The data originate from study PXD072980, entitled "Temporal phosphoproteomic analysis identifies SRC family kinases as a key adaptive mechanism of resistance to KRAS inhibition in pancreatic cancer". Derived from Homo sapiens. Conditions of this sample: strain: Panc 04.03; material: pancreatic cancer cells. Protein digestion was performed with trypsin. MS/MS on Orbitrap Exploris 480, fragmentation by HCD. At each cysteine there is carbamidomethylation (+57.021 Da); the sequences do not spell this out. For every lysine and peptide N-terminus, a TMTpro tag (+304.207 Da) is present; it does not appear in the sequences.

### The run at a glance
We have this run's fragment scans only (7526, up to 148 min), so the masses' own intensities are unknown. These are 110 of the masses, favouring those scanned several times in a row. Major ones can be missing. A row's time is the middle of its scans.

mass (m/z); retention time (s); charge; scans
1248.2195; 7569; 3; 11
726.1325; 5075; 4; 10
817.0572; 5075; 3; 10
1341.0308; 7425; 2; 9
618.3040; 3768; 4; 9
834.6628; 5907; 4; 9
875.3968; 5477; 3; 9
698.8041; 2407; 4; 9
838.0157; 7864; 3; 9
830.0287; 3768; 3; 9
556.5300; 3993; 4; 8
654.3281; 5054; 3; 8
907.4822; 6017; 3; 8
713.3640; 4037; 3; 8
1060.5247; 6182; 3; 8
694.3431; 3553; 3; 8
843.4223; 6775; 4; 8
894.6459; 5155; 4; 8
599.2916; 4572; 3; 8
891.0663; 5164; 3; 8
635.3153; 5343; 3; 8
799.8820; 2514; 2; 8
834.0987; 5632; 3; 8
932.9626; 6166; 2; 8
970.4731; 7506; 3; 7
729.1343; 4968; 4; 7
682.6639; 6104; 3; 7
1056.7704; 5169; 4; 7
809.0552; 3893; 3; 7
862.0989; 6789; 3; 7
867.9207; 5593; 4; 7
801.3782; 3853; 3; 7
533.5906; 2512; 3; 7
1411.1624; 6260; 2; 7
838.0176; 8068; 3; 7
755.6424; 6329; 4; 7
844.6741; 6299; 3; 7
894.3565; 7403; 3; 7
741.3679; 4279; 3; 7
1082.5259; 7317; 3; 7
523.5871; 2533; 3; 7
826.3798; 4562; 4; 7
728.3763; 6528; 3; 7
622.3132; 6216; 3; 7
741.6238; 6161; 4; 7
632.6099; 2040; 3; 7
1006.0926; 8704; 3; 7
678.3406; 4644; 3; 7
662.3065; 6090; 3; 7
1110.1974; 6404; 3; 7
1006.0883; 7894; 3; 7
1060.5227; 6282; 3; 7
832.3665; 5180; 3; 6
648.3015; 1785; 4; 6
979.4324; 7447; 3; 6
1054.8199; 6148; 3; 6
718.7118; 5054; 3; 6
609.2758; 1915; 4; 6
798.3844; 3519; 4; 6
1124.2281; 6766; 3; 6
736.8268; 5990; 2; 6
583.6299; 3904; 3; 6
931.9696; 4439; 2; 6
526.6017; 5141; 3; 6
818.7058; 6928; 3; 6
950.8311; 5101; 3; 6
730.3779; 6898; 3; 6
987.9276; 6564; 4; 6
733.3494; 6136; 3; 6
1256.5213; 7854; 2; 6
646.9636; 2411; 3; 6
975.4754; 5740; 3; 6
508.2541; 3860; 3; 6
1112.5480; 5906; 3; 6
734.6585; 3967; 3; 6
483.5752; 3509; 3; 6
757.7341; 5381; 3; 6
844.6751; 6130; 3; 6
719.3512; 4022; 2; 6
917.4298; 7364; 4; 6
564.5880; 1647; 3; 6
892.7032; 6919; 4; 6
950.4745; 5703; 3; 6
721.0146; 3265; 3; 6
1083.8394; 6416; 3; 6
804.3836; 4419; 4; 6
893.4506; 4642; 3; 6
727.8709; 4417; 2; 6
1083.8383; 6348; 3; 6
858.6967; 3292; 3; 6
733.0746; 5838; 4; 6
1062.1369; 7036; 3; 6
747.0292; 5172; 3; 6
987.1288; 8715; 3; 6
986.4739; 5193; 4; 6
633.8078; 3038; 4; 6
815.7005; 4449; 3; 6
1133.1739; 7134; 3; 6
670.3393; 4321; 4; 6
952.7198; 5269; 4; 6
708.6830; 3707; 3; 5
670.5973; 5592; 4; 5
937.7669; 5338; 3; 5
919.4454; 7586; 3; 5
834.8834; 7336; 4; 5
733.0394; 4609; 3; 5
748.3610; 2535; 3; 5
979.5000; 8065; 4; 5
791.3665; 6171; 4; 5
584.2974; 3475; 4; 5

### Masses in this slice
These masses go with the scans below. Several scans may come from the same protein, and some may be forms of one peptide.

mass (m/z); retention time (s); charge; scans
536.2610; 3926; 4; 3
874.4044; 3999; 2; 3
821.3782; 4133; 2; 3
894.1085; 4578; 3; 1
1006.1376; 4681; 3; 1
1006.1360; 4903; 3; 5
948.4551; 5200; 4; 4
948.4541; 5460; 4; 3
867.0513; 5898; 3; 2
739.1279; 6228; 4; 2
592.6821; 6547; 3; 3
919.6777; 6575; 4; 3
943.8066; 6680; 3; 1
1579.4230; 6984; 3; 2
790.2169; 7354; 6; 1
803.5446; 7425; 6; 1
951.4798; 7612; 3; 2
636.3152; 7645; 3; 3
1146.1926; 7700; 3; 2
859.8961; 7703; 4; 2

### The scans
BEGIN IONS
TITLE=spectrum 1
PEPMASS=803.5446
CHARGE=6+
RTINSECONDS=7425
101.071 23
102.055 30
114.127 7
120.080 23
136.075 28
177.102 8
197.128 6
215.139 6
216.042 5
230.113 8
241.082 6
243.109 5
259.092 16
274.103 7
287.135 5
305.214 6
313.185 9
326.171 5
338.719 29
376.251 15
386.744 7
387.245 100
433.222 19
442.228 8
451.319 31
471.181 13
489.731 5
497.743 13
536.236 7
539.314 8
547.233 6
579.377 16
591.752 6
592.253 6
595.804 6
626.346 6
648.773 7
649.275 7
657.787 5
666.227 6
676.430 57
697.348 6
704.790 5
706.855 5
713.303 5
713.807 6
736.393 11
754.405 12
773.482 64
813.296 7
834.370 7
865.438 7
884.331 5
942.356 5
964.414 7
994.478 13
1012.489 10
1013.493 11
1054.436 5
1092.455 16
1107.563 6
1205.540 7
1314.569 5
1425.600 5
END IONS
Peaks accounted for: 451.32 [y1 +K], 579.38 [y2 +Q], 676.43 [y3 +P], 338.72 [y3^2], 773.48 [y4 +P], 387.25 [y4^2], 197.13 [int(TL-H2O)], 215.14 [int(TL)], 101.07 [imm Q], 102.06 [imm E], 120.08 [imm F], 136.08 [imm Y], 216.04 [imm Y(ph)], 305.21 [intact tag]
Suggested sequence: FLSTY[+79.9663]DGAETLCLEDIY[+79.9663]TENVLEVWADVGM[+15.9949]AGPPQK
Confidence: 25%
Lower-ranked matches: FLS[+79.9663]TY[+79.9663]DGAETLCLEDIYTENVLEVWADVGM[+15.9949]AGPPQK, probability 10%; FLST[+79.9663]Y[+79.9663]DGAETLCLEDIYTENVLEVWADVGM[+15.9949]AGPPQK, probability 10%; FLSTY[+79.9663]DGAET[+79.9663]LCLEDIYTENVLEVWADVGM[+15.9949]AGPPQK, probability 5%; something else, probability 50%
The peaks do not settle the modification site.

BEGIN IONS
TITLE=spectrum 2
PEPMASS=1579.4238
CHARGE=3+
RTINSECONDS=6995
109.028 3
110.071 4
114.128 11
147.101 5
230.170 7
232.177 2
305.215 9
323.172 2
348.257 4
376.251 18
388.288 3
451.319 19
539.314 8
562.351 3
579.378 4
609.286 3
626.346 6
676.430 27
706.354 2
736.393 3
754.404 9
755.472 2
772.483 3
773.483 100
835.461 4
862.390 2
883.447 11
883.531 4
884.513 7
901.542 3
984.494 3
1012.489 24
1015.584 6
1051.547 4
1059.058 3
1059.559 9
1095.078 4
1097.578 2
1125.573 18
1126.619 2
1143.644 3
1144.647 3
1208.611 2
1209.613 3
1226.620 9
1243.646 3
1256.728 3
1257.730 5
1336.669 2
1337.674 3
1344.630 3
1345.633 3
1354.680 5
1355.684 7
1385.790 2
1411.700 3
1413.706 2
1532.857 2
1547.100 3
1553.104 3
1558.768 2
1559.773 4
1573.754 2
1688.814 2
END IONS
Peaks accounted for: 451.32 [y1 +K], 579.38 [y2 +Q], 676.43 [y3 +P], 773.48 [y4 +P], 901.54 [y6 +AG], 562.35 [y2-NH3], 755.47 [y4-H2O], 884.51 [y6-NH3], 1559.77 [y12-NH3], 1573.75 [p-NH3^3], 323.17 [int(PPQ)], 305.22 [intact tag]
Suggested sequence: FLSTY[+79.9663]DGAETLCLEDIYTENVLEVWADVGM[+15.9949]AGPPQK
Confidence: 45%
Lower-ranked matches: FLSTYDGAETLCLEDIY[+79.9663]TENVLEVWADVGM[+15.9949]AGPPQK, probability 5%; something else, probability 50%
The peaks do not settle the modification site.

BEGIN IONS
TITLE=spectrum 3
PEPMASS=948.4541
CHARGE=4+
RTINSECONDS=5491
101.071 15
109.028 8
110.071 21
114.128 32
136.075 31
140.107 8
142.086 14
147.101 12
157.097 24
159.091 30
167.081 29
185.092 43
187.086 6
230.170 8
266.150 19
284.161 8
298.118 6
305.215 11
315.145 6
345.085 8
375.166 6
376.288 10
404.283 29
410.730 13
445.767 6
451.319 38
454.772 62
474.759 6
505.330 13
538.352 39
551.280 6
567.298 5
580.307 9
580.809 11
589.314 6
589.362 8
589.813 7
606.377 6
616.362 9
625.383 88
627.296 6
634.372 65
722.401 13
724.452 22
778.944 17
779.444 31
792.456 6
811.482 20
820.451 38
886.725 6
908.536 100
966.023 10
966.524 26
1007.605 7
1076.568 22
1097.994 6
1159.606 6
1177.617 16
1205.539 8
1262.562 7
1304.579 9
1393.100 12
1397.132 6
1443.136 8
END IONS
Peaks accounted for: 451.32 [y1 +K], 538.35 [y2 +S], 625.38 [y3 +S], 724.45 [y4 +V], 811.48 [y5 +S], 908.54 [y6 +P], 454.77 [y6^2], 1007.61 [y7 +V], 404.28 [b1 +V], 505.33 [b2 +T], 634.37 [b3 +E], 820.45 [b4 +W], 1076.57 [b6 +QQ], 1177.62 [b7 +T], 445.77 [y6-H2O^2], 616.36 [b3-H2O], 1159.61 [b7-H2O], 376.29 [a1], 606.38 [a3], 792.46 [a4], 157.10 [int(PS-CO)], 167.08 [int(PS-H2O)], 185.09 [int(PS)], 266.15 [int(VPS-H2O)], 284.16 [int(VPS)], 315.15 [int(WQ)], 345.09 [int(TY[+79.9663])], 101.07 [imm Q], 110.07 [imm H], 136.08 [imm Y], 159.09 [imm W], 305.22 [intact tag]
Suggested sequence: VTEWQQTYTY[+79.9663]DSGIHSGANTCVPSVSSK
Confidence: 30%
Lower-ranked matches: VTEWQQTY[+79.9663]TYDSGIHSGANTCVPSVSSK, probability 25%; VTEWQQTYT[+79.9663]YDSGIHSGANTCVPSVSSK, probability 10%; VTEWQQTYTYDSGIHSGANT[+79.9663]CVPSVSSK, probability 5%; something else, probability 30%
The peaks do not settle the modification site.

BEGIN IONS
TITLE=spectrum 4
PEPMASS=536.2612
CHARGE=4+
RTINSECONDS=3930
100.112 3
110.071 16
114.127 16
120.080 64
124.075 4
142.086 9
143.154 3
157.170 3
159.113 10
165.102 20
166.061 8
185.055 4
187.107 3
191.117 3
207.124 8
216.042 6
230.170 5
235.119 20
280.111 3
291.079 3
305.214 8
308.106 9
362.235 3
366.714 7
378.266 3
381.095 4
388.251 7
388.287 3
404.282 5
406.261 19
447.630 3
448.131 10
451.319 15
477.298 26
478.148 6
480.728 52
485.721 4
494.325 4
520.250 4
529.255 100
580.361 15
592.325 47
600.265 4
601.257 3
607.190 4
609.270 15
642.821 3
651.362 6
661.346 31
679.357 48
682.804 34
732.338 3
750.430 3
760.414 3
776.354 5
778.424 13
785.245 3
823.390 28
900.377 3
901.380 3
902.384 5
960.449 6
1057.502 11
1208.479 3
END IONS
Peaks accounted for: 451.32 [y1 +K], 580.36 [y2 +E], 823.39 [y3 +Y[+79.9663]], 960.45 [y4 +H], 480.73 [y4^2], 1057.50 [y5 +P], 529.26 [y5^2], 609.27 [y6^2 +C], 682.80 [y7^2 +F], 732.34 [y8^2 +V], 406.26 [b1 +T], 477.30 [b2 +A], 592.33 [b3 +D], 679.36 [b4 +S], 778.42 [b5 +V], 520.25 [y5-H2O^2], 600.27 [y6-H2O^2], 661.35 [b4-H2O], 760.41 [b5-H2O], 378.27 [a1], 651.36 [a4], 750.43 [a5], 159.11 [int(SV-CO)], 187.11 [int(SV)], 207.12 [int(PH-CO)], 235.12 [int(PH)], 280.11 [int(FC-CO)], 308.11 [int(FC)], 381.10 [int(HY[+79.9663])], 478.15 [int(PHY[+79.9663])], 607.19 [int(PHY[+79.9663]E)], 110.07 [imm H], 120.08 [imm F], 216.04 [imm Y(ph)], 305.21 [intact tag]
Suggested sequence: TADSVFCPHY[+79.9663]EK
Confidence: 99%
Lower-ranked matches: none

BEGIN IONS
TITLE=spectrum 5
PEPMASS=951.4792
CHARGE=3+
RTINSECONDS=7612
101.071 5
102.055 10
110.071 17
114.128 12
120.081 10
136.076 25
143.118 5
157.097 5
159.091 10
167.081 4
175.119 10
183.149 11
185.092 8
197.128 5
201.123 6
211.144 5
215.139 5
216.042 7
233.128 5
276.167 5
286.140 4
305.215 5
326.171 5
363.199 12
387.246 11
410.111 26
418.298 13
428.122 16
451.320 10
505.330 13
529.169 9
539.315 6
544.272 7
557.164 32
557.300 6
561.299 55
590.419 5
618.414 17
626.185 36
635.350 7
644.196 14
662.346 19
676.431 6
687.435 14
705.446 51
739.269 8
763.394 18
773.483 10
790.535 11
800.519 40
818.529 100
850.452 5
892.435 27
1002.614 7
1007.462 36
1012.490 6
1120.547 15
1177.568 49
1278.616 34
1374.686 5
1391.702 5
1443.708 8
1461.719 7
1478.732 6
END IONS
Peaks accounted for: 175.12 [y1 +R], 276.17 [y2 +T], 363.20 [y3 +S], 561.30 [y5 +PT], 662.35 [y6 +T], 763.39 [y7 +T], 892.44 [y8 +E], 1007.46 [y9 +D], 1120.55 [y10 +L], 1177.57 [y11 +G], 1278.62 [y12 +T], 1391.70 [y13 +L], 1478.73 [y14 +S], 418.30 [b1 +L], 505.33 [b2 +S], 618.41 [b3 +I], 705.45 [b4 +S], 818.53 [b5 +L], 1002.61 [b7 +PS], 1374.69 [b9 +Y[+79.9663]E], 1461.72 [b10 +S], 544.27 [y5-NH3], 687.44 [b4-H2O], 800.52 [b5-H2O], 1443.71 [b10-H2O], 590.42 [a3], 790.54 [a5], 157.10 [int(PS-CO)], 167.08 [int(PS-H2O)], 183.15 [int(LP-CO)], 185.09 [int(PS)], 197.13 [int(LT-H2O)], 201.12 [int(SI)], 211.14 [int(LP)], 215.14 [int(LT)], 286.14 [int(GLD)], 410.11 [int(PSY[+79.9663]-H2O)], 428.12 [int(PSY[+79.9663])], 557.16 [int(PSY[+79.9663]E)], 644.20 [int(PSY[+79.9663]ES)], 102.06 [imm E], 136.08 [imm Y], 216.04 [imm Y(ph)], 305.22 [intact tag]
Suggested sequence: LSISLPSY[+79.9663]ESLTGLDETTPTSTR
Confidence: 99%
Lower-ranked matches: none

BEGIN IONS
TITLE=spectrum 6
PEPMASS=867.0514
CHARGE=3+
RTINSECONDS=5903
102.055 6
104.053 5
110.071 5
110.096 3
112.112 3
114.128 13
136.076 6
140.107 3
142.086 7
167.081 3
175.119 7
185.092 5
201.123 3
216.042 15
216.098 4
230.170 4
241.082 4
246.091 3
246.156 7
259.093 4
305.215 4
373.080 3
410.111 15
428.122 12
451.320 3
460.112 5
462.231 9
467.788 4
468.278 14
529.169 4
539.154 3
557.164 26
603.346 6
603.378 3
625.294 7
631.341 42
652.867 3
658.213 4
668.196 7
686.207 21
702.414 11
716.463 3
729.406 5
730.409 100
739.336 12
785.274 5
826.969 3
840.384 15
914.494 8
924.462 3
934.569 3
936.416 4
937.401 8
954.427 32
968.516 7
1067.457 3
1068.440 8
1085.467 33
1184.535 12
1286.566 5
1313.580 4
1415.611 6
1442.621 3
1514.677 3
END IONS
Peaks accounted for: 175.12 [y1 +R], 246.16 [y2 +A], 462.23 [y4 +SE], 625.29 [y5 +Y], 739.34 [y6 +N], 840.38 [y7 +T], 954.43 [y8 +N], 1085.47 [y9 +M], 1184.54 [y10 +V], 1313.58 [y11 +E], 1442.62 [y12 +E], 468.28 [b1 +Y], 631.34 [b2 +Y], 730.41 [b3 +V], 914.49 [b5 +PS], 1286.57 [b7 +Y[+79.9663]E], 1415.61 [b8 +E], 1514.68 [b9 +V], 936.42 [y8-H2O], 937.40 [y8-NH3], 1067.46 [y9-H2O], 1068.44 [y9-NH3], 603.35 [a2], 702.41 [a3], 167.08 [int(PS-H2O)], 185.09 [int(PS)], 216.10 [int(NT)], 241.08 [int(EE-H2O)], 246.09 [int(MN)], 259.09 [int(EE)], 373.08 [int(Y[+79.9663]E)], 410.11 [int(PSY[+79.9663]-H2O)], 428.12 [int(PSY[+79.9663])], 460.11 [int(SY[+79.9663]E)], 557.16 [int(PSY[+79.9663]E)], 686.21 [int(PSY[+79.9663]EE)], 785.27 [int(PSY[+79.9663]EEV)], 102.06 [imm E], 104.05 [imm M], 136.08 [imm Y], 216.04 [imm Y(ph)], 305.22 [intact tag]
Suggested sequence: YYVPSY[+79.9663]EEVMNTNYSEAR
Confidence: 99%
Lower-ranked matches: none

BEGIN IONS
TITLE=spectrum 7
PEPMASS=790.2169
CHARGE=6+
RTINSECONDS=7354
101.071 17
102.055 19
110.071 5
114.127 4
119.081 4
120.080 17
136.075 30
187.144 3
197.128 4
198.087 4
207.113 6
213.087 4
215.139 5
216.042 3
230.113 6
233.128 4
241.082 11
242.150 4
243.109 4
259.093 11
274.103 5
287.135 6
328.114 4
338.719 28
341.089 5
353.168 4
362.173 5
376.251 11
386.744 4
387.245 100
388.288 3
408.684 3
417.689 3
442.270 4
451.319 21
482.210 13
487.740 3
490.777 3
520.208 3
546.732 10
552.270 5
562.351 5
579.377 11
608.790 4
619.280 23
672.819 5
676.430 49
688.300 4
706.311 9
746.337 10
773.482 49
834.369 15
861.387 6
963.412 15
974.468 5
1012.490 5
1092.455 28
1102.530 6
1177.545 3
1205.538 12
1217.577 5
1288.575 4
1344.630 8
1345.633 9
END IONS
Peaks accounted for: 451.32 [y1 +K], 579.38 [y2 +Q], 676.43 [y3 +P], 338.72 [y3^2], 773.48 [y4 +P], 387.25 [y4^2], 562.35 [y2-NH3], 187.14 [int(TL-CO)], 197.13 [int(TL-H2O)], 215.14 [int(TL)], 101.07 [imm Q], 102.06 [imm E], 120.08 [imm F], 136.08 [imm Y], 216.04 [imm Y(ph)]
Suggested sequence: FLSTY[+79.9663]DGAETLCLEDIYTENVLEVWADVGM[+15.9949]AGPPQK
Confidence: 50%
Lower-ranked matches: something else, probability 50%

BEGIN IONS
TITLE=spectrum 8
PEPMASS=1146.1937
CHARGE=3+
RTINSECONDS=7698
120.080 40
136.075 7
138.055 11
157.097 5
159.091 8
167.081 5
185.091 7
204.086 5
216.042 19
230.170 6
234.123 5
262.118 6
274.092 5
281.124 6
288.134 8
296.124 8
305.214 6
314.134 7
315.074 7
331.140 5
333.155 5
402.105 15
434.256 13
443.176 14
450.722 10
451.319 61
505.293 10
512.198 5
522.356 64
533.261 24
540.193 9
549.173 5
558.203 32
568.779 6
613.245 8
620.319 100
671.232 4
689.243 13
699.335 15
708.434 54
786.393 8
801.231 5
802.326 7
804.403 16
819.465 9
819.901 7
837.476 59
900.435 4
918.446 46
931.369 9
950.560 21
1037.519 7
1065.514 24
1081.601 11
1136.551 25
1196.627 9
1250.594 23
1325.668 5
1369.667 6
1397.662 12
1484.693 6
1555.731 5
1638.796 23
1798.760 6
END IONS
Peaks accounted for: 451.32 [y1 +K], 522.36 [y2 +A], 708.43 [y3 +W], 837.48 [y4 +E], 950.56 [y5 +I], 1081.60 [y6 +M], 1196.63 [y7 +D], 1325.67 [y8 +E], 1638.80 [y11 +PSE], 819.90 [y11^2], 434.26 [b1 +E], 505.29 [b2 +A], 620.32 [b3 +D], 804.40 [b5 +PS], 918.45 [b6 +N], 1065.51 [b7 +F], 1136.55 [b8 +A], 1250.59 [b9 +N], 1397.66 [b10 +F], 1484.69 [b11 +S], 1555.73 [b12 +A], 1798.76 [b13 +Y[+79.9663]], 819.47 [y4-H2O], 786.39 [b5-H2O], 900.44 [b6-H2O], 1037.52 [a7], 1369.67 [a10], 157.10 [int(PS-CO)], 167.08 [int(PS-H2O)], 185.09 [int(PS)], 234.12 [int(NF-CO)], 262.12 [int(NF)], 296.12 [int(PSE-H2O)], 314.13 [int(PSE)], 315.07 [int(AY[+79.9663])], 333.16 [int(NFA)], 402.11 [int(SAY[+79.9663])], 443.18 [int(PSEE)], 549.17 [int(FSAY[+79.9663])], 558.20 [int(PSEED)], 689.24 [int(PSEEDM)], 120.08 [imm F], 136.08 [imm Y], 159.09 [imm W], 216.04 [imm Y(ph)], 305.21 [intact tag]
Suggested sequence: EADPSNFANFSAY[+79.9663]PSEEDMIEWAK
Confidence: 99%
Lower-ranked matches: none

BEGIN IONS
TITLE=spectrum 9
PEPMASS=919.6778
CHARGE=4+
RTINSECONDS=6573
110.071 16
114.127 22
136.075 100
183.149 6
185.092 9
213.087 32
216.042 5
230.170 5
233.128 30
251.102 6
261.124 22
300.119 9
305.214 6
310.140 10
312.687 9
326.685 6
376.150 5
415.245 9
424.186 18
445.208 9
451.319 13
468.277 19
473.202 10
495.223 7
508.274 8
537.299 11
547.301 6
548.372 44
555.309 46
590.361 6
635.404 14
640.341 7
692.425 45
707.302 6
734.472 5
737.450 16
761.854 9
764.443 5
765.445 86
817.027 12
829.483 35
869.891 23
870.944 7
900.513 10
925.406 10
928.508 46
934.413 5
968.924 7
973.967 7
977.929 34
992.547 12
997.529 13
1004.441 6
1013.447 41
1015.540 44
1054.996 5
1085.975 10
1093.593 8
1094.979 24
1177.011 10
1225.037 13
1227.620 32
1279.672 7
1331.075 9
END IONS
Peaks accounted for: 451.32 [y1 +K], 548.37 [y2 +P], 635.40 [y3 +S], 692.43 [y4 +G], 829.48 [y5 +H], 415.25 [y5^2], 992.55 [y6 +Y], 1093.59 [y7 +T], 547.30 [y7^2], 1279.67 [y8 +W], 640.34 [y8^2], 761.85 [y9^2 +Y[+79.9663]], 869.89 [y11^2 +SE], 934.41 [y12^2 +E], 977.93 [y13^2 +S], 1013.45 [y14^2 +A], 1094.98 [y15^2 +Y], 1225.04 [y17^2 +PY], 817.03 [y17^3], 1331.08 [y19^2 +PD], 468.28 [b1 +Y], 555.31 [b2 +S], 765.45 [b4 +PI], 928.51 [b5 +Y], 1015.54 [b6 +S], 1227.62 [b8 +PD], 925.41 [y12-H2O^2], 968.92 [y13-H2O^2], 1004.44 [y14-H2O^2], 1085.98 [y15-H2O^2], 537.30 [b2-H2O], 997.53 [b6-H2O], 737.45 [a4], 900.51 [a5], 185.09 [int(SP)], 213.09 [int(PD)], 233.13 [int(PY-CO)], 251.10 [int(YS)], 261.12 [int(PY)], 300.12 [int(SPD)], 310.14 [int(PDP)], 376.15 [int(DPY)], 424.19 [int(PYY)], 473.20 [int(PDPY)], 495.22 [int(PYYA)], 707.30 [int(PDPYYA)], 110.07 [imm H], 136.08 [imm Y], 216.04 [imm Y(ph)], 305.21 [intact tag]
Suggested sequence: YSPIYSPDPYYASESEY[+79.9663]WTYHGSPK
Confidence: 99%
Lower-ranked matches: none

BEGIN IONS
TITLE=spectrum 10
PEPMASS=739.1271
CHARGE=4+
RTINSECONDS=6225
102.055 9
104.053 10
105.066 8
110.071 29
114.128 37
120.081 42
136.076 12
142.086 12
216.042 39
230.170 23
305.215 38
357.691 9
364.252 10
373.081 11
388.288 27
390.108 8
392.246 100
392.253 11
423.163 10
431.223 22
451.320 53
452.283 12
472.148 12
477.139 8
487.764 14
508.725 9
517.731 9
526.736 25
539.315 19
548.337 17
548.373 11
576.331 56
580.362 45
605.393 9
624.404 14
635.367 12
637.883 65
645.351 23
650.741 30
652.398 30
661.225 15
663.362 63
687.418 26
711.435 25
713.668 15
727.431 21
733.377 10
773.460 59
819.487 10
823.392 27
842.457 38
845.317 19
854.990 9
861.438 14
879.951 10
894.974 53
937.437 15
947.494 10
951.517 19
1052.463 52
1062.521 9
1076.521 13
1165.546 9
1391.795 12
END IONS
Peaks accounted for: 451.32 [y1 +K], 580.36 [y2 +E], 727.43 [y3 +F], 842.46 [y4 +D], 637.88 [y5^2 +K], 687.42 [y6^2 +V], 773.46 [y8^2 +AT], 894.97 [y9^2 +Y[+79.9663]], 951.52 [y10^2 +L], 392.25 [b1 +S], 576.33 [b3 +PS], 663.36 [b4 +S], 823.39 [b5 +C], 937.44 [b6 +N], 1052.46 [b7 +D], 1165.55 [b8 +L], 645.35 [b4-H2O], 364.25 [a1], 548.34 [a3], 635.37 [a4], 390.11 [int(CND)], 472.15 [int(DLY[+79.9663])], 477.14 [int(SCND)], 661.23 [int(PSSCND)], 102.06 [imm E], 120.08 [imm F], 136.08 [imm Y], 216.04 [imm Y(ph)], 305.22 [intact tag]
Suggested sequence: SPSSCNDLY[+79.9663]ATVKDFEK
Confidence: 99%
Lower-ranked matches: none

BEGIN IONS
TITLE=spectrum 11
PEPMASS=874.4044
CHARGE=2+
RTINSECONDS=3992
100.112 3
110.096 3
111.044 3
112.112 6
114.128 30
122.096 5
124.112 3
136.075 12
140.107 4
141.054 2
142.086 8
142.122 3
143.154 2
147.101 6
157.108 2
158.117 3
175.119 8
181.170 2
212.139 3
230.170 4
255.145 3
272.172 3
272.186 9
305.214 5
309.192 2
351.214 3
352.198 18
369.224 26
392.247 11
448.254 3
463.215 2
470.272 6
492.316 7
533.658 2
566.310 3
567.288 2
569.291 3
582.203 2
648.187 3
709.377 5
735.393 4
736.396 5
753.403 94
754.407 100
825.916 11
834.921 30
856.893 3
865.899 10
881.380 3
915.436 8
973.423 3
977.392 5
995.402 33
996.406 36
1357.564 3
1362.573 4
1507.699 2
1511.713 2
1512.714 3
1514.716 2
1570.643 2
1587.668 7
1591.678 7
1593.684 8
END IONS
Peaks accounted for: 175.12 [y1 +R], 272.17 [y2 +P], 369.22 [y3 +P], 470.27 [y4 +T], 753.40 [y6 +PW], 392.25 [b1 +S], 566.31 [b3 +SS], 995.40 [b6 +Y[+79.9663]AD], 157.11 [y1-H2O], 255.15 [y2-NH3], 351.21 [y3-H2O], 352.20 [y3-NH3], 735.39 [y6-H2O], 977.39 [b6-H2O], 136.08 [imm Y], 305.21 [intact tag], 996.41 [b6+i]
Suggested sequence: SSSY[+79.9663]ADPWTPPR
Confidence: 99%
Lower-ranked matches: none

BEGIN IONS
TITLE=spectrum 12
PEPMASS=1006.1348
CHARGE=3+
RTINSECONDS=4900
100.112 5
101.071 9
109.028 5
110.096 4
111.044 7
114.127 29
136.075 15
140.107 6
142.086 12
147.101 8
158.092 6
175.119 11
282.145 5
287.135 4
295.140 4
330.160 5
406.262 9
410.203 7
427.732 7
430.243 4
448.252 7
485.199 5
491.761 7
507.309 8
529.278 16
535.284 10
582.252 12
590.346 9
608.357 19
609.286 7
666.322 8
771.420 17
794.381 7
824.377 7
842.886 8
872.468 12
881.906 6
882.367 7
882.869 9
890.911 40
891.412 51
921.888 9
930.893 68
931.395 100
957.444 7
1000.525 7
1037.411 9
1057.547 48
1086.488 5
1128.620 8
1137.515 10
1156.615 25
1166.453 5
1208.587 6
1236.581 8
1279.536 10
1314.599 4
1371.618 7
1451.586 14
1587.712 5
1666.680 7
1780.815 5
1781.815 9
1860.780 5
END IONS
Peaks accounted for: 175.12 [y1 +R], 448.25 [y4 +TTA], 535.28 [y5 +S], 666.32 [y6 +M], 794.38 [y7 +Q], 1037.41 [y8 +Y[+79.9663]], 1166.45 [y9 +E], 1279.54 [y10 +L], 1451.59 [y12 +GD], 1666.68 [y14 +SQ], 882.37 [y15^2 +P], 1860.78 [y16 +P], 930.89 [y16^2], 406.26 [b1 +T], 507.31 [b2 +T], 608.36 [b3 +T], 771.42 [b4 +Y], 872.47 [b5 +T], 1000.53 [b6 +Q], 1057.55 [b7 +G], 1156.62 [b8 +V], 158.09 [y1-NH3], 430.24 [y4-H2O], 921.89 [y16-H2O^2], 590.35 [b3-H2O], 1128.62 [a8], 282.15 [int(PPS)], 287.14 [int(TQG)], 410.20 [int(PPSQ)], 485.20 [int(PSQGD)], 582.25 [int(PPSQGD)], 101.07 [imm Q], 136.08 [imm Y], 882.87 [y15^2+i], 931.40 [y16^2+i]
Suggested sequence: TTTYTQGVPPSQGDLEY[+79.9663]QMSTTAR
Confidence: 99%
Lower-ranked matches: none

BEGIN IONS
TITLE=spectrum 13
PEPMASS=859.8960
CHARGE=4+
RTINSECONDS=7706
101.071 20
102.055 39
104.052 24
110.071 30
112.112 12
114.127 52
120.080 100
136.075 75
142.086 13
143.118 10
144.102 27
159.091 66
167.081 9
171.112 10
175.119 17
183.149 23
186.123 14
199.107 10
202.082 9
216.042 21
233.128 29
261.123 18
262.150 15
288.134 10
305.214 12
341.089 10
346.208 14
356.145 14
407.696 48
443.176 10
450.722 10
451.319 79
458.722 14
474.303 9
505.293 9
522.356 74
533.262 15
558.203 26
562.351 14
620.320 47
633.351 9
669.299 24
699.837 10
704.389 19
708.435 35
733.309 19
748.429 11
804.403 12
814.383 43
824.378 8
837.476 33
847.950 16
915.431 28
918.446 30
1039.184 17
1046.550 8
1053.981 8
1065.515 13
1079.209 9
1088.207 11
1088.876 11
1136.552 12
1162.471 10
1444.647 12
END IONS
The same neutral mass as scan 8, at another charge and at about the same time. Recurring here: scan 8's b5, b6, b7, b8, y1, y2, y3 and y4.
Peaks accounted for: 451.32 [y1 +K], 522.36 [y2 +A], 708.44 [y3 +W], 837.48 [y4 +E], 505.29 [b2 +EA], 620.32 [b3 +D], 804.40 [b5 +PS], 918.45 [b6 +N], 1065.52 [b7 +F], 1136.55 [b8 +A], 346.21 [y3-NH3^2], 202.08 [int(SN)], 341.09 [int(Y[+79.9663]P)], 443.18 [int(PSEE)], 558.20 [int(PSEED)], 102.06 [imm E], 104.05 [imm M], 120.08 [imm F], 136.08 [imm Y], 159.09 [imm W], 216.04 [imm Y(ph)], 305.21 [intact tag]
Suggested sequence: EADPSNFANFSAY[+79.9663]PSEEDMIEWAK
Confidence: 85%
Lower-ranked matches: something else, probability 15%

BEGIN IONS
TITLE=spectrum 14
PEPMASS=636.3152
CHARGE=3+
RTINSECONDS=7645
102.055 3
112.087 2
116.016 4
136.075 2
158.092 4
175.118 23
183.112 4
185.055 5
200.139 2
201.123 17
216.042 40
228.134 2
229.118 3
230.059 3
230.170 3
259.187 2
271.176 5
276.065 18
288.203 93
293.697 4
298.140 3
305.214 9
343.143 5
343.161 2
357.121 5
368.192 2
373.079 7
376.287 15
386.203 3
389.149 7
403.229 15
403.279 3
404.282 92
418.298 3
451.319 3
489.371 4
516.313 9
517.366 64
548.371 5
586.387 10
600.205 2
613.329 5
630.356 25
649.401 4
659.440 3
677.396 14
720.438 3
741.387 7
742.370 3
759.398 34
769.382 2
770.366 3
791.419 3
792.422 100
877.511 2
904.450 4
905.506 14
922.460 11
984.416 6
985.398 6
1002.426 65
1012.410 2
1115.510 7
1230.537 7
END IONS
Peaks accounted for: 175.12 [y1 +R], 288.20 [y2 +L], 403.23 [y3 +D], 516.31 [y4 +L], 630.36 [y5 +N], 759.40 [y6 +E], 1002.43 [y7 +Y[+79.9663]], 1115.51 [y8 +I], 1230.54 [y9 +D], 404.28 [b1 +V], 517.37 [b2 +I], 677.40 [b3 +C], 792.42 [b4 +D], 905.51 [b5 +I], 158.09 [y1-NH3], 271.18 [y2-NH3], 386.20 [y3-NH3], 613.33 [y5-NH3], 741.39 [y6-H2O], 742.37 [y6-NH3], 984.42 [y7-H2O], 985.40 [y7-NH3], 376.29 [a1], 489.37 [a2], 649.40 [a3], 877.51 [a5], 200.14 [int(NL-CO)], 201.12 [int(DI-CO)], 228.13 [int(NL)], 229.12 [int(DI)], 276.07 [int(CD)], 343.16 [int(NLD)], 357.12 [int(IY[+79.9663])], 373.08 [int(Y[+79.9663]E)], 389.15 [int(ICD)], 600.21 [int(IY[+79.9663]EN)], 102.06 [imm E], 112.09 [imm R-NH3], 136.08 [imm Y], 216.04 [imm Y(ph)], 305.21 [intact tag]
Suggested sequence: VICDIY[+79.9663]ENLDLR
Confidence: 99%
Lower-ranked matches: none

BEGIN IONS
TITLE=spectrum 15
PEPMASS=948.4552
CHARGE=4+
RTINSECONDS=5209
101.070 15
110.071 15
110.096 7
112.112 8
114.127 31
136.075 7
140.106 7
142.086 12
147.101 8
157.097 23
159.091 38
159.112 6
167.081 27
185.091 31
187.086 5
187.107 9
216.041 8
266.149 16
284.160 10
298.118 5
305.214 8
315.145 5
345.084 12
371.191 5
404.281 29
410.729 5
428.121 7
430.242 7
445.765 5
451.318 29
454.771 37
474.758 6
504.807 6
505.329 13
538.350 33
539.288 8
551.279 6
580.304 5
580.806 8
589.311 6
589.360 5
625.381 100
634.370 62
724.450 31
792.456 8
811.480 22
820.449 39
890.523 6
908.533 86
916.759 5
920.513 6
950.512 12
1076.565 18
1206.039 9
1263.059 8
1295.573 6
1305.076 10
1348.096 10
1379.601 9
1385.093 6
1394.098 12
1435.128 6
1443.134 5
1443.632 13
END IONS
Peaks accounted for: 451.32 [y1 +K], 538.35 [y2 +S], 625.38 [y3 +S], 724.45 [y4 +V], 811.48 [y5 +S], 908.53 [y6 +P], 454.77 [y6^2], 404.28 [b1 +V], 505.33 [b2 +T], 634.37 [b3 +E], 820.45 [b4 +W], 1076.57 [b6 +QQ], 890.52 [y6-H2O], 445.77 [y6-H2O^2], 792.46 [a4], 157.10 [int(PS-CO)], 159.11 [int(SV-CO)], 167.08 [int(PS-H2O)], 185.09 [int(PS)], 187.11 [int(SV)], 266.15 [int(VPS-H2O)], 284.16 [int(VPS)], 315.15 [int(WQ)], 345.08 [int(TY[+79.9663])], 371.19 [int(PSVS)], 101.07 [imm Q], 110.07 [imm H], 136.08 [imm Y], 159.09 [imm W], 216.04 [imm Y(ph)], 305.21 [intact tag]
Suggested sequence: VTEWQQTY[+79.9663]TYDSGIHSGANTCVPSVSSK
Confidence: 40%
Lower-ranked matches: VTEWQQTYTY[+79.9663]DSGIHSGANTCVPSVSSK, probability 25%; VTEWQQT[+79.9663]YTYDSGIHSGANTCVPSVSSK, probability 5%; VTEWQQTYT[+79.9663]YDSGIHSGANTCVPSVSSK, probability 5%; something else, probability 25%
The peaks do not settle the modification site.

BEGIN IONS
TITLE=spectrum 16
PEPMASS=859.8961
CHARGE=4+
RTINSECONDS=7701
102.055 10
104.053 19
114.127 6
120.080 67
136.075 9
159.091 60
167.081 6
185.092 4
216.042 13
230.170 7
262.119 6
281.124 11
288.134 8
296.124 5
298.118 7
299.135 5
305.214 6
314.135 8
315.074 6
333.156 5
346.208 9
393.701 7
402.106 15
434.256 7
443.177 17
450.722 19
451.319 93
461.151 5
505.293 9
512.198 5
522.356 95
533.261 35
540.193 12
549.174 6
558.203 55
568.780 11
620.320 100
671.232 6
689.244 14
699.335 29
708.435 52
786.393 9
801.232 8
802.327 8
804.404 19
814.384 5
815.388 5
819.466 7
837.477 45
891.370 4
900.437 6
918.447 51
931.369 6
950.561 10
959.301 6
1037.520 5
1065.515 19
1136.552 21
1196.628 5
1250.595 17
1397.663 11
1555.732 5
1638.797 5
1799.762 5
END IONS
The same precursor as scan 13 and at about the same time. Recurring here: that scan's b5, b6, b7, b8, y1, y2, y3 and y4.
Peaks accounted for: 451.32 [y1 +K], 522.36 [y2 +A], 708.44 [y3 +W], 837.48 [y4 +E], 950.56 [y5 +I], 1196.63 [y7 +DM], 1638.80 [y11], 434.26 [b1 +E], 505.29 [b2 +A], 620.32 [b3 +D], 804.40 [b5 +PS], 918.45 [b6 +N], 1065.52 [b7 +F], 1136.55 [b8 +A], 1250.60 [b9 +N], 1397.66 [b10 +F], 1555.73 [b12 +SA], 346.21 [y3-NH3^2], 819.47 [y4-H2O], 786.39 [b5-H2O], 900.44 [b6-H2O], 1037.52 [a7], 167.08 [int(PS-H2O)], 185.09 [int(PS)], 262.12 [int(NF)], 281.12 [int(PSN-H2O)], 296.12 [int(PSE-H2O)], 299.14 [int(PSN)], 314.14 [int(PSE)], 315.07 [int(AY[+79.9663])], 333.16 [int(NFA)], 402.11 [int(SAY[+79.9663])], 443.18 [int(PSEE)], 461.15 [int(SEED)], 549.17 [int(FSAY[+79.9663])], 558.20 [int(PSEED)], 689.24 [int(PSEEDM)], 102.06 [imm E], 104.05 [imm M], 120.08 [imm F], 136.08 [imm Y], 159.09 [imm W], 216.04 [imm Y(ph)], 305.21 [intact tag]
Suggested sequence: EADPSNFANFSAY[+79.9663]PSEEDMIEWAK
Confidence: 80%
Lower-ranked matches: EADPSNFANFSAYPS[+79.9663]EEDMIEWAK, probability 10%; EADPSNFANFS[+79.9663]AYPSEEDMIEWAK, probability 10%
The peaks do not settle the modification site.

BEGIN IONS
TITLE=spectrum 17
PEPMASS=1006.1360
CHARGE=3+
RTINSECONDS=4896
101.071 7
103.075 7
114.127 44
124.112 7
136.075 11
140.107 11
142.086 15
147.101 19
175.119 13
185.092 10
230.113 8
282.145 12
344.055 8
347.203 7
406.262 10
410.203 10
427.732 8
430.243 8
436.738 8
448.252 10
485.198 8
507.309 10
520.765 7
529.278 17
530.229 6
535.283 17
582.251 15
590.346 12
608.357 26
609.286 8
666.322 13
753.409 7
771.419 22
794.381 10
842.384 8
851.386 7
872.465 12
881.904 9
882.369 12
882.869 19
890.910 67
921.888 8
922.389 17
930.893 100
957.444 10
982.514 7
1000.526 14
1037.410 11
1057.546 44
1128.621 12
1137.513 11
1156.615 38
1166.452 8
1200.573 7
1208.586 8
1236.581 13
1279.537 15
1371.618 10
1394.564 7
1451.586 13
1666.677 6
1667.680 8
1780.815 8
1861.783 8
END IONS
The same precursor as scan 12 and at about the same time. Shared peaks include that scan's y7, y8, y9, y10, y12, y14, y15^2 and y16^2.
Peaks accounted for: 175.12 [y1 +R], 347.20 [y3 +TA], 448.25 [y4 +T], 535.28 [y5 +S], 666.32 [y6 +M], 794.38 [y7 +Q], 1037.41 [y8 +Y[+79.9663]], 1166.45 [y9 +E], 1279.54 [y10 +L], 1394.56 [y11 +D], 1451.59 [y12 +G], 1666.68 [y14 +SQ], 882.37 [y15^2 +P], 930.89 [y16^2 +P], 406.26 [b1 +T], 507.31 [b2 +T], 608.36 [b3 +T], 771.42 [b4 +Y], 872.47 [b5 +T], 1000.53 [b6 +Q], 1057.55 [b7 +G], 1156.62 [b8 +V], 430.24 [y4-H2O], 921.89 [y16-H2O^2], 922.39 [y16-NH3^2], 590.35 [b3-H2O], 753.41 [b4-H2O], 982.51 [b6-H2O], 1128.62 [a8], 185.09 [int(PS)], 230.11 [int(TQ)], 282.15 [int(PPS)], 410.20 [int(PPSQ)], 485.20 [int(PSQGD)], 582.25 [int(PPSQGD)], 101.07 [imm Q], 136.08 [imm Y], 882.87 [y15^2+i], 1667.68 [y14+i]
Suggested sequence: TTTYTQGVPPSQGDLEY[+79.9663]QMSTTAR
Confidence: 99%
Lower-ranked matches: none

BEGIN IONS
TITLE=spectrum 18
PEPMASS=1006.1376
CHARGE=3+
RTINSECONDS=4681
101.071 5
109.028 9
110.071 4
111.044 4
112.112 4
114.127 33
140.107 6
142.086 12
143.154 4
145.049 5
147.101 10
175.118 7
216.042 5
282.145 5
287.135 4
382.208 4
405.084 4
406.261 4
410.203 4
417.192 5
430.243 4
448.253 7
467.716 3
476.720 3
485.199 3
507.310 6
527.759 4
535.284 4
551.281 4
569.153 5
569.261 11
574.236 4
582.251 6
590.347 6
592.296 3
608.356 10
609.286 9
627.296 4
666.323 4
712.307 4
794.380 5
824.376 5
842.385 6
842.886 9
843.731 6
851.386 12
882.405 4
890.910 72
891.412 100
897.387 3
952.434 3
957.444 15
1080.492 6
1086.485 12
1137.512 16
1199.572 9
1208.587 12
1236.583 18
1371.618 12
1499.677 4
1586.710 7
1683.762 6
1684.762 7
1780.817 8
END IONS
The same precursor as scan 17, but 4 min earlier. A modification may sit on another residue here, which would move the fragments between the two sites. The peaks in common include scan 17's b1, b2, b3, y1, y4, y5, y6 and y7.
Peaks accounted for: 175.12 [y1 +R], 448.25 [y4 +TTA], 535.28 [y5 +S], 666.32 [y6 +M], 794.38 [y7 +Q], 957.44 [y8 +Y], 1086.49 [y9 +E], 1199.57 [y10 +L], 1371.62 [y12 +GD], 1499.68 [y13 +Q], 1586.71 [y14 +S], 1683.76 [y15 +P], 842.39 [y15^2], 1780.82 [y16 +P], 890.91 [y16^2], 406.26 [b1 +T], 507.31 [b2 +T], 608.36 [b3 +T], 851.39 [b4 +Y[+79.9663]], 952.43 [b5 +T], 1080.49 [b6 +Q], 1137.51 [b7 +G], 1236.58 [b8 +V], 430.24 [y4-H2O], 882.41 [y16-NH3^2], 590.35 [b3-H2O], 1208.59 [a8], 282.15 [int(PPS)], 287.14 [int(TQG)], 382.21 [int(QGVP)], 410.20 [int(PPSQ)], 485.20 [int(PSQGD)], 582.25 [int(PPSQGD)], 101.07 [imm Q], 216.04 [imm Y(ph)], 842.89 [y15^2+i], 891.41 [y16^2+i], 1684.76 [y15+i]
Suggested sequence: TTTY[+79.9663]TQGVPPSQGDLEYQMSTTAR
Confidence: 99%
Lower-ranked matches: none

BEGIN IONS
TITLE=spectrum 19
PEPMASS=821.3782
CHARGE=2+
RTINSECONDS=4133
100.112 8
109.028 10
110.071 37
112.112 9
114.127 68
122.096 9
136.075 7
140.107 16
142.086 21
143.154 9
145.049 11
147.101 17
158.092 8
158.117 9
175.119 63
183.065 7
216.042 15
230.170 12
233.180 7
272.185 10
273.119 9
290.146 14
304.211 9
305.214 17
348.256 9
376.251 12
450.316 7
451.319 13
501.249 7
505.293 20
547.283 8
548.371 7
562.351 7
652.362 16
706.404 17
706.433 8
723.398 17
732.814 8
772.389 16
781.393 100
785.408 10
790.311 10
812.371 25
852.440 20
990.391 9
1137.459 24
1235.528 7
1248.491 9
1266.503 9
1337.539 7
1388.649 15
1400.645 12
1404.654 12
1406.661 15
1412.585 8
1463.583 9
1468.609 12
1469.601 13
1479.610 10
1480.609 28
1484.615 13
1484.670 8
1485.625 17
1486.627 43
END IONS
Peaks accounted for: 175.12 [y1 +R], 290.15 [y2 +D], 547.28 [y5 +ASV], 790.31 [y6 +Y[+79.9663]], 990.39 [y8 +AE], 1137.46 [y9 +F], 1266.50 [y10 +E], 376.25 [b1 +A], 505.29 [b2 +E], 652.36 [b3 +F], 723.40 [b4 +A], 852.44 [b5 +E], 158.09 [y1-NH3], 273.12 [y2-NH3], 1248.49 [y10-H2O], 1235.53 [b8-H2O], 348.26 [a1], 772.39 [p-H3PO4^2], 812.37 [p-H2O^2], 136.08 [imm Y], 216.04 [imm Y(ph)], 305.21 [intact tag]
Suggested sequence: AEFAEY[+79.9663]ASVDR
Confidence: 99%
Lower-ranked matches: none

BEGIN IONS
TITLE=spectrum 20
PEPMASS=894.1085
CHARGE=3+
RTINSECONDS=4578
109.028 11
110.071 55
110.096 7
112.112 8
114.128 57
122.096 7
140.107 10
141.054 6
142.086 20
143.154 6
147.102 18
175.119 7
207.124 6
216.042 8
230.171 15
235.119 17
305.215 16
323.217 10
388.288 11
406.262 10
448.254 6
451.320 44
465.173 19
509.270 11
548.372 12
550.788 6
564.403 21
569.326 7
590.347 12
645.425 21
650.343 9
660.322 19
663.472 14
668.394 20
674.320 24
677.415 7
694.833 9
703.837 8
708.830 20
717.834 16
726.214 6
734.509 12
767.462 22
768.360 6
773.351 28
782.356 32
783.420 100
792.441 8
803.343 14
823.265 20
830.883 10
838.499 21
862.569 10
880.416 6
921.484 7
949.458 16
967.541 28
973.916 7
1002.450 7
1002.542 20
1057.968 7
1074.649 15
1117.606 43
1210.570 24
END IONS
Peaks accounted for: 548.37 [y2 +KP], 677.42 [y3 +E], 792.44 [y4 +D], 921.48 [y5 +E], 1117.61 [y7 +PV], 668.39 [b3 +SLY], 767.46 [b4 +V], 838.50 [b5 +A], 967.54 [b6 +E], 1210.57 [b7 +Y[+79.9663]], 674.32 [b8^2 +H], 717.83 [b9^2 +S], 782.36 [b10^2 +E], 830.88 [b11^2 +P], 880.42 [b12^2 +V], 1002.45 [b14^2 +ED], 1002.54 [y6-H2O], 550.79 [y7-NH3^2], 708.83 [b9-H2O^2], 773.35 [b10-H2O^2], 1057.97 [b15-H2O^2], 110.07 [imm H], 216.04 [imm Y(ph)], 305.22 [intact tag]
Suggested sequence: SLYVAEY[+79.9663]HSEPVEDEKP
Confidence: 99%
Lower-ranked matches: none

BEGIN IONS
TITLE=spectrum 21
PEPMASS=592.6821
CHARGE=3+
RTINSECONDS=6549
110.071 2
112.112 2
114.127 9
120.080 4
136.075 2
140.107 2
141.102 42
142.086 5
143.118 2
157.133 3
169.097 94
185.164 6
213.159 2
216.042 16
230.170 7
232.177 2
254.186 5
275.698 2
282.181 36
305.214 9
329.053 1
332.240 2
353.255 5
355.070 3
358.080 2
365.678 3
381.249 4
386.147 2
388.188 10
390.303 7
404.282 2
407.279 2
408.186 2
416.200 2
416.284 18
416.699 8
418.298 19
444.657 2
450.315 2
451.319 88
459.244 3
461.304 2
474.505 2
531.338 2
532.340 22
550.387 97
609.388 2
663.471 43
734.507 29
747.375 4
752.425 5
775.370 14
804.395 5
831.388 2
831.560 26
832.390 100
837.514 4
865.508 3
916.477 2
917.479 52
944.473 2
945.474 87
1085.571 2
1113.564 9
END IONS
Peaks accounted for: 451.32 [y1 +K], 550.39 [y2 +V], 275.70 [y2^2], 663.47 [y3 +I], 332.24 [y3^2], 734.51 [y4 +A], 831.56 [y5 +P], 416.28 [y5^2], 418.30 [b1 +L], 532.34 [b2 +N], 775.37 [b3 +Y[+79.9663]], 832.39 [b4 +G], 945.47 [b5 +I], 1113.56 [b7 +PA], 390.30 [a1], 747.38 [a3], 804.40 [a4], 917.48 [a5], 1085.57 [a7], 141.10 [int(PA-CO)], 169.10 [int(PA)], 185.16 [int(IV-CO)], 213.16 [int(IV)], 282.18 [int(IPA)], 358.08 [int(NY[+79.9663])], 381.25 [int(PAIV)], 136.08 [imm Y], 216.04 [imm Y(ph)], 305.21 [intact tag]
Suggested sequence: LNY[+79.9663]GIPAIVK
Confidence: 99%
Lower-ranked matches: none

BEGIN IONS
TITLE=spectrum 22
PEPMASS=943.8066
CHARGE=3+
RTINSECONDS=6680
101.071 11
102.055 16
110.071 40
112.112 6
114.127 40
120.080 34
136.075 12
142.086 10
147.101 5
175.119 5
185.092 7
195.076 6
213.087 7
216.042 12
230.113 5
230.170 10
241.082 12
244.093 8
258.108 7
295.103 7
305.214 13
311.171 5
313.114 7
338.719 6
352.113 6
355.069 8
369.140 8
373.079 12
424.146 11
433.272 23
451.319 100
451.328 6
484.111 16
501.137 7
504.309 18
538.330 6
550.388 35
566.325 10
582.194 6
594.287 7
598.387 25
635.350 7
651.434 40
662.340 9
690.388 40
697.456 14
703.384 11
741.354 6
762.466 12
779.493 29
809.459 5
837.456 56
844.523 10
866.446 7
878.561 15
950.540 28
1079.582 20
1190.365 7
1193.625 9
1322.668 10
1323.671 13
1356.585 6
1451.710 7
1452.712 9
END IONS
Peaks accounted for: 451.32 [y1 +K], 550.39 [y2 +V], 651.43 [y3 +T], 779.49 [y4 +Q], 878.56 [y5 +V], 433.27 [b1 +Q], 504.31 [b2 +A], 690.39 [b3 +W], 837.46 [b4 +F], 950.54 [b5 +I], 1079.58 [b6 +E], 1193.63 [b7 +N], 1322.67 [b8 +E], 1451.71 [b9 +E], 762.47 [y4-NH3], 809.46 [a4], 230.11 [int(QT)], 244.09 [int(EN)], 258.11 [int(EQ)], 355.07 [int(EY[+79.9663]-H2O)], 373.08 [int(EY[+79.9663])], 501.14 [int(QEY[+79.9663])], 101.07 [imm Q], 102.06 [imm E], 120.08 [imm F], 136.08 [imm Y], 216.04 [imm Y(ph)], 305.21 [intact tag], 1323.67 [b8+i], 1452.71 [b9+i]
Suggested sequence: QAWFIENEEQEY[+79.9663]VQTVK
Confidence: 99%
Lower-ranked matches: none

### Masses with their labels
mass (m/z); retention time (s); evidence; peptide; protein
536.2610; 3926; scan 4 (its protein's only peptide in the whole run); TADSVFCPHY[+79.9663]EK; EFNB2 (rests on one peptide)
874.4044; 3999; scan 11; SSSY[+79.9663]ADPWTPPR; ABLIM3 (or a close relative)
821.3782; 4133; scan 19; AEFAEY[+79.9663]ASVDR; PAG1
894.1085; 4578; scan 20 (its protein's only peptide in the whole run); SLYVAEY[+79.9663]HSEPVEDEKP; DDX6 (rests on one peptide)
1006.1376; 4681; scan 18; TTTY[+79.9663]TQGVPPSQGDLEYQMSTTAR; JUP
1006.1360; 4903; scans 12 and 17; TTTYTQGVPPSQGDLEY[+79.9663]QMSTTAR; JUP
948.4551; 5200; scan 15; VTEWQQTY[+79.9663]TYDSGIHSGANTCVPSVSSK (only a guess); JUP, if the peptide is right
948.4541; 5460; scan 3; VTEWQQTYTY[+79.9663]DSGIHSGANTCVPSVSSK (only a guess); JUP, if the peptide is right
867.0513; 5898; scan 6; YYVPSY[+79.9663]EEVMNTNYSEAR; TMEM51
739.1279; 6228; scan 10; SPSSCNDLY[+79.9663]ATVKDFEK; PAG1
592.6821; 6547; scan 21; LNY[+79.9663]GIPAIVK; JUP
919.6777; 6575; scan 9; YSPIYSPDPYYASESEY[+79.9663]WTYHGSPK; ABLIM3 (or a close relative)
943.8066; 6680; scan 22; QAWFIENEEQEY[+79.9663]VQTVK; ANXA1
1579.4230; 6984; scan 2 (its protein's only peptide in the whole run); FLSTY[+79.9663]DGAETLCLEDIYTENVLEVWADVGM[+15.9949]AGPPQK (only a guess); NOD2, if the peptide is right (rests on one peptide)
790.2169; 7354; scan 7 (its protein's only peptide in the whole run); FLSTY[+79.9663]DGAETLCLEDIYTENVLEVWADVGM[+15.9949]AGPPQK (uncertain); NOD2, if the peptide is right (rests on one peptide)
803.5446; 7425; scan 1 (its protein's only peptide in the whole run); FLSTY[+79.9663]DGAETLCLEDIY[+79.9663]TENVLEVWADVGM[+15.9949]AGPPQK (only a guess); NOD2, if the peptide is right (rests on one peptide)
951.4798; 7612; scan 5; LSISLPSY[+79.9663]ESLTGLDETTPTSTR; TMEM51
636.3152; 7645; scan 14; VICDIY[+79.9663]ENLDLR; ABLIM3 (or a close relative)
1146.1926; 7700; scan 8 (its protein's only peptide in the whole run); EADPSNFANFSAY[+79.9663]PSEEDMIEWAK; EPS15 (rests on one peptide)
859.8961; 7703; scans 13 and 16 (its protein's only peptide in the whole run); EADPSNFANFSAY[+79.9663]PSEEDMIEWAK; EPS15 (rests on one peptide)

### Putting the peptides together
- Scans 5 and 6: 2 peptides of Transmembrane protein 51 (TMEM51, Q9NW97). These scans cover residues 129-146 and 154-176 of its 253 residues.
- Scans 9, 11 and 14: 3 peptides of Isoform 2 of Actin-binding LIM protein 3 (ABLIM3, O94929-2). These scans cover residues 294-305, 360-384 and 424-435 of its 544 residues. Each could also come from a close relative.
- Scans 10 and 19: 2 peptides of Phosphoprotein associated with glycosphingolipid-enriched microdomains 1 (PAG1, Q9NWQ8). These scans cover residues 222-232 and 351-367 of its 432 residues.
- Scans 12, 17, 18 and 21: 2 peptides of Junction plakoglobin (JUP, P14923). These scans cover residues 58-81 and 478-487 of its 745 residues. Scans 3 and 15 may belong here too.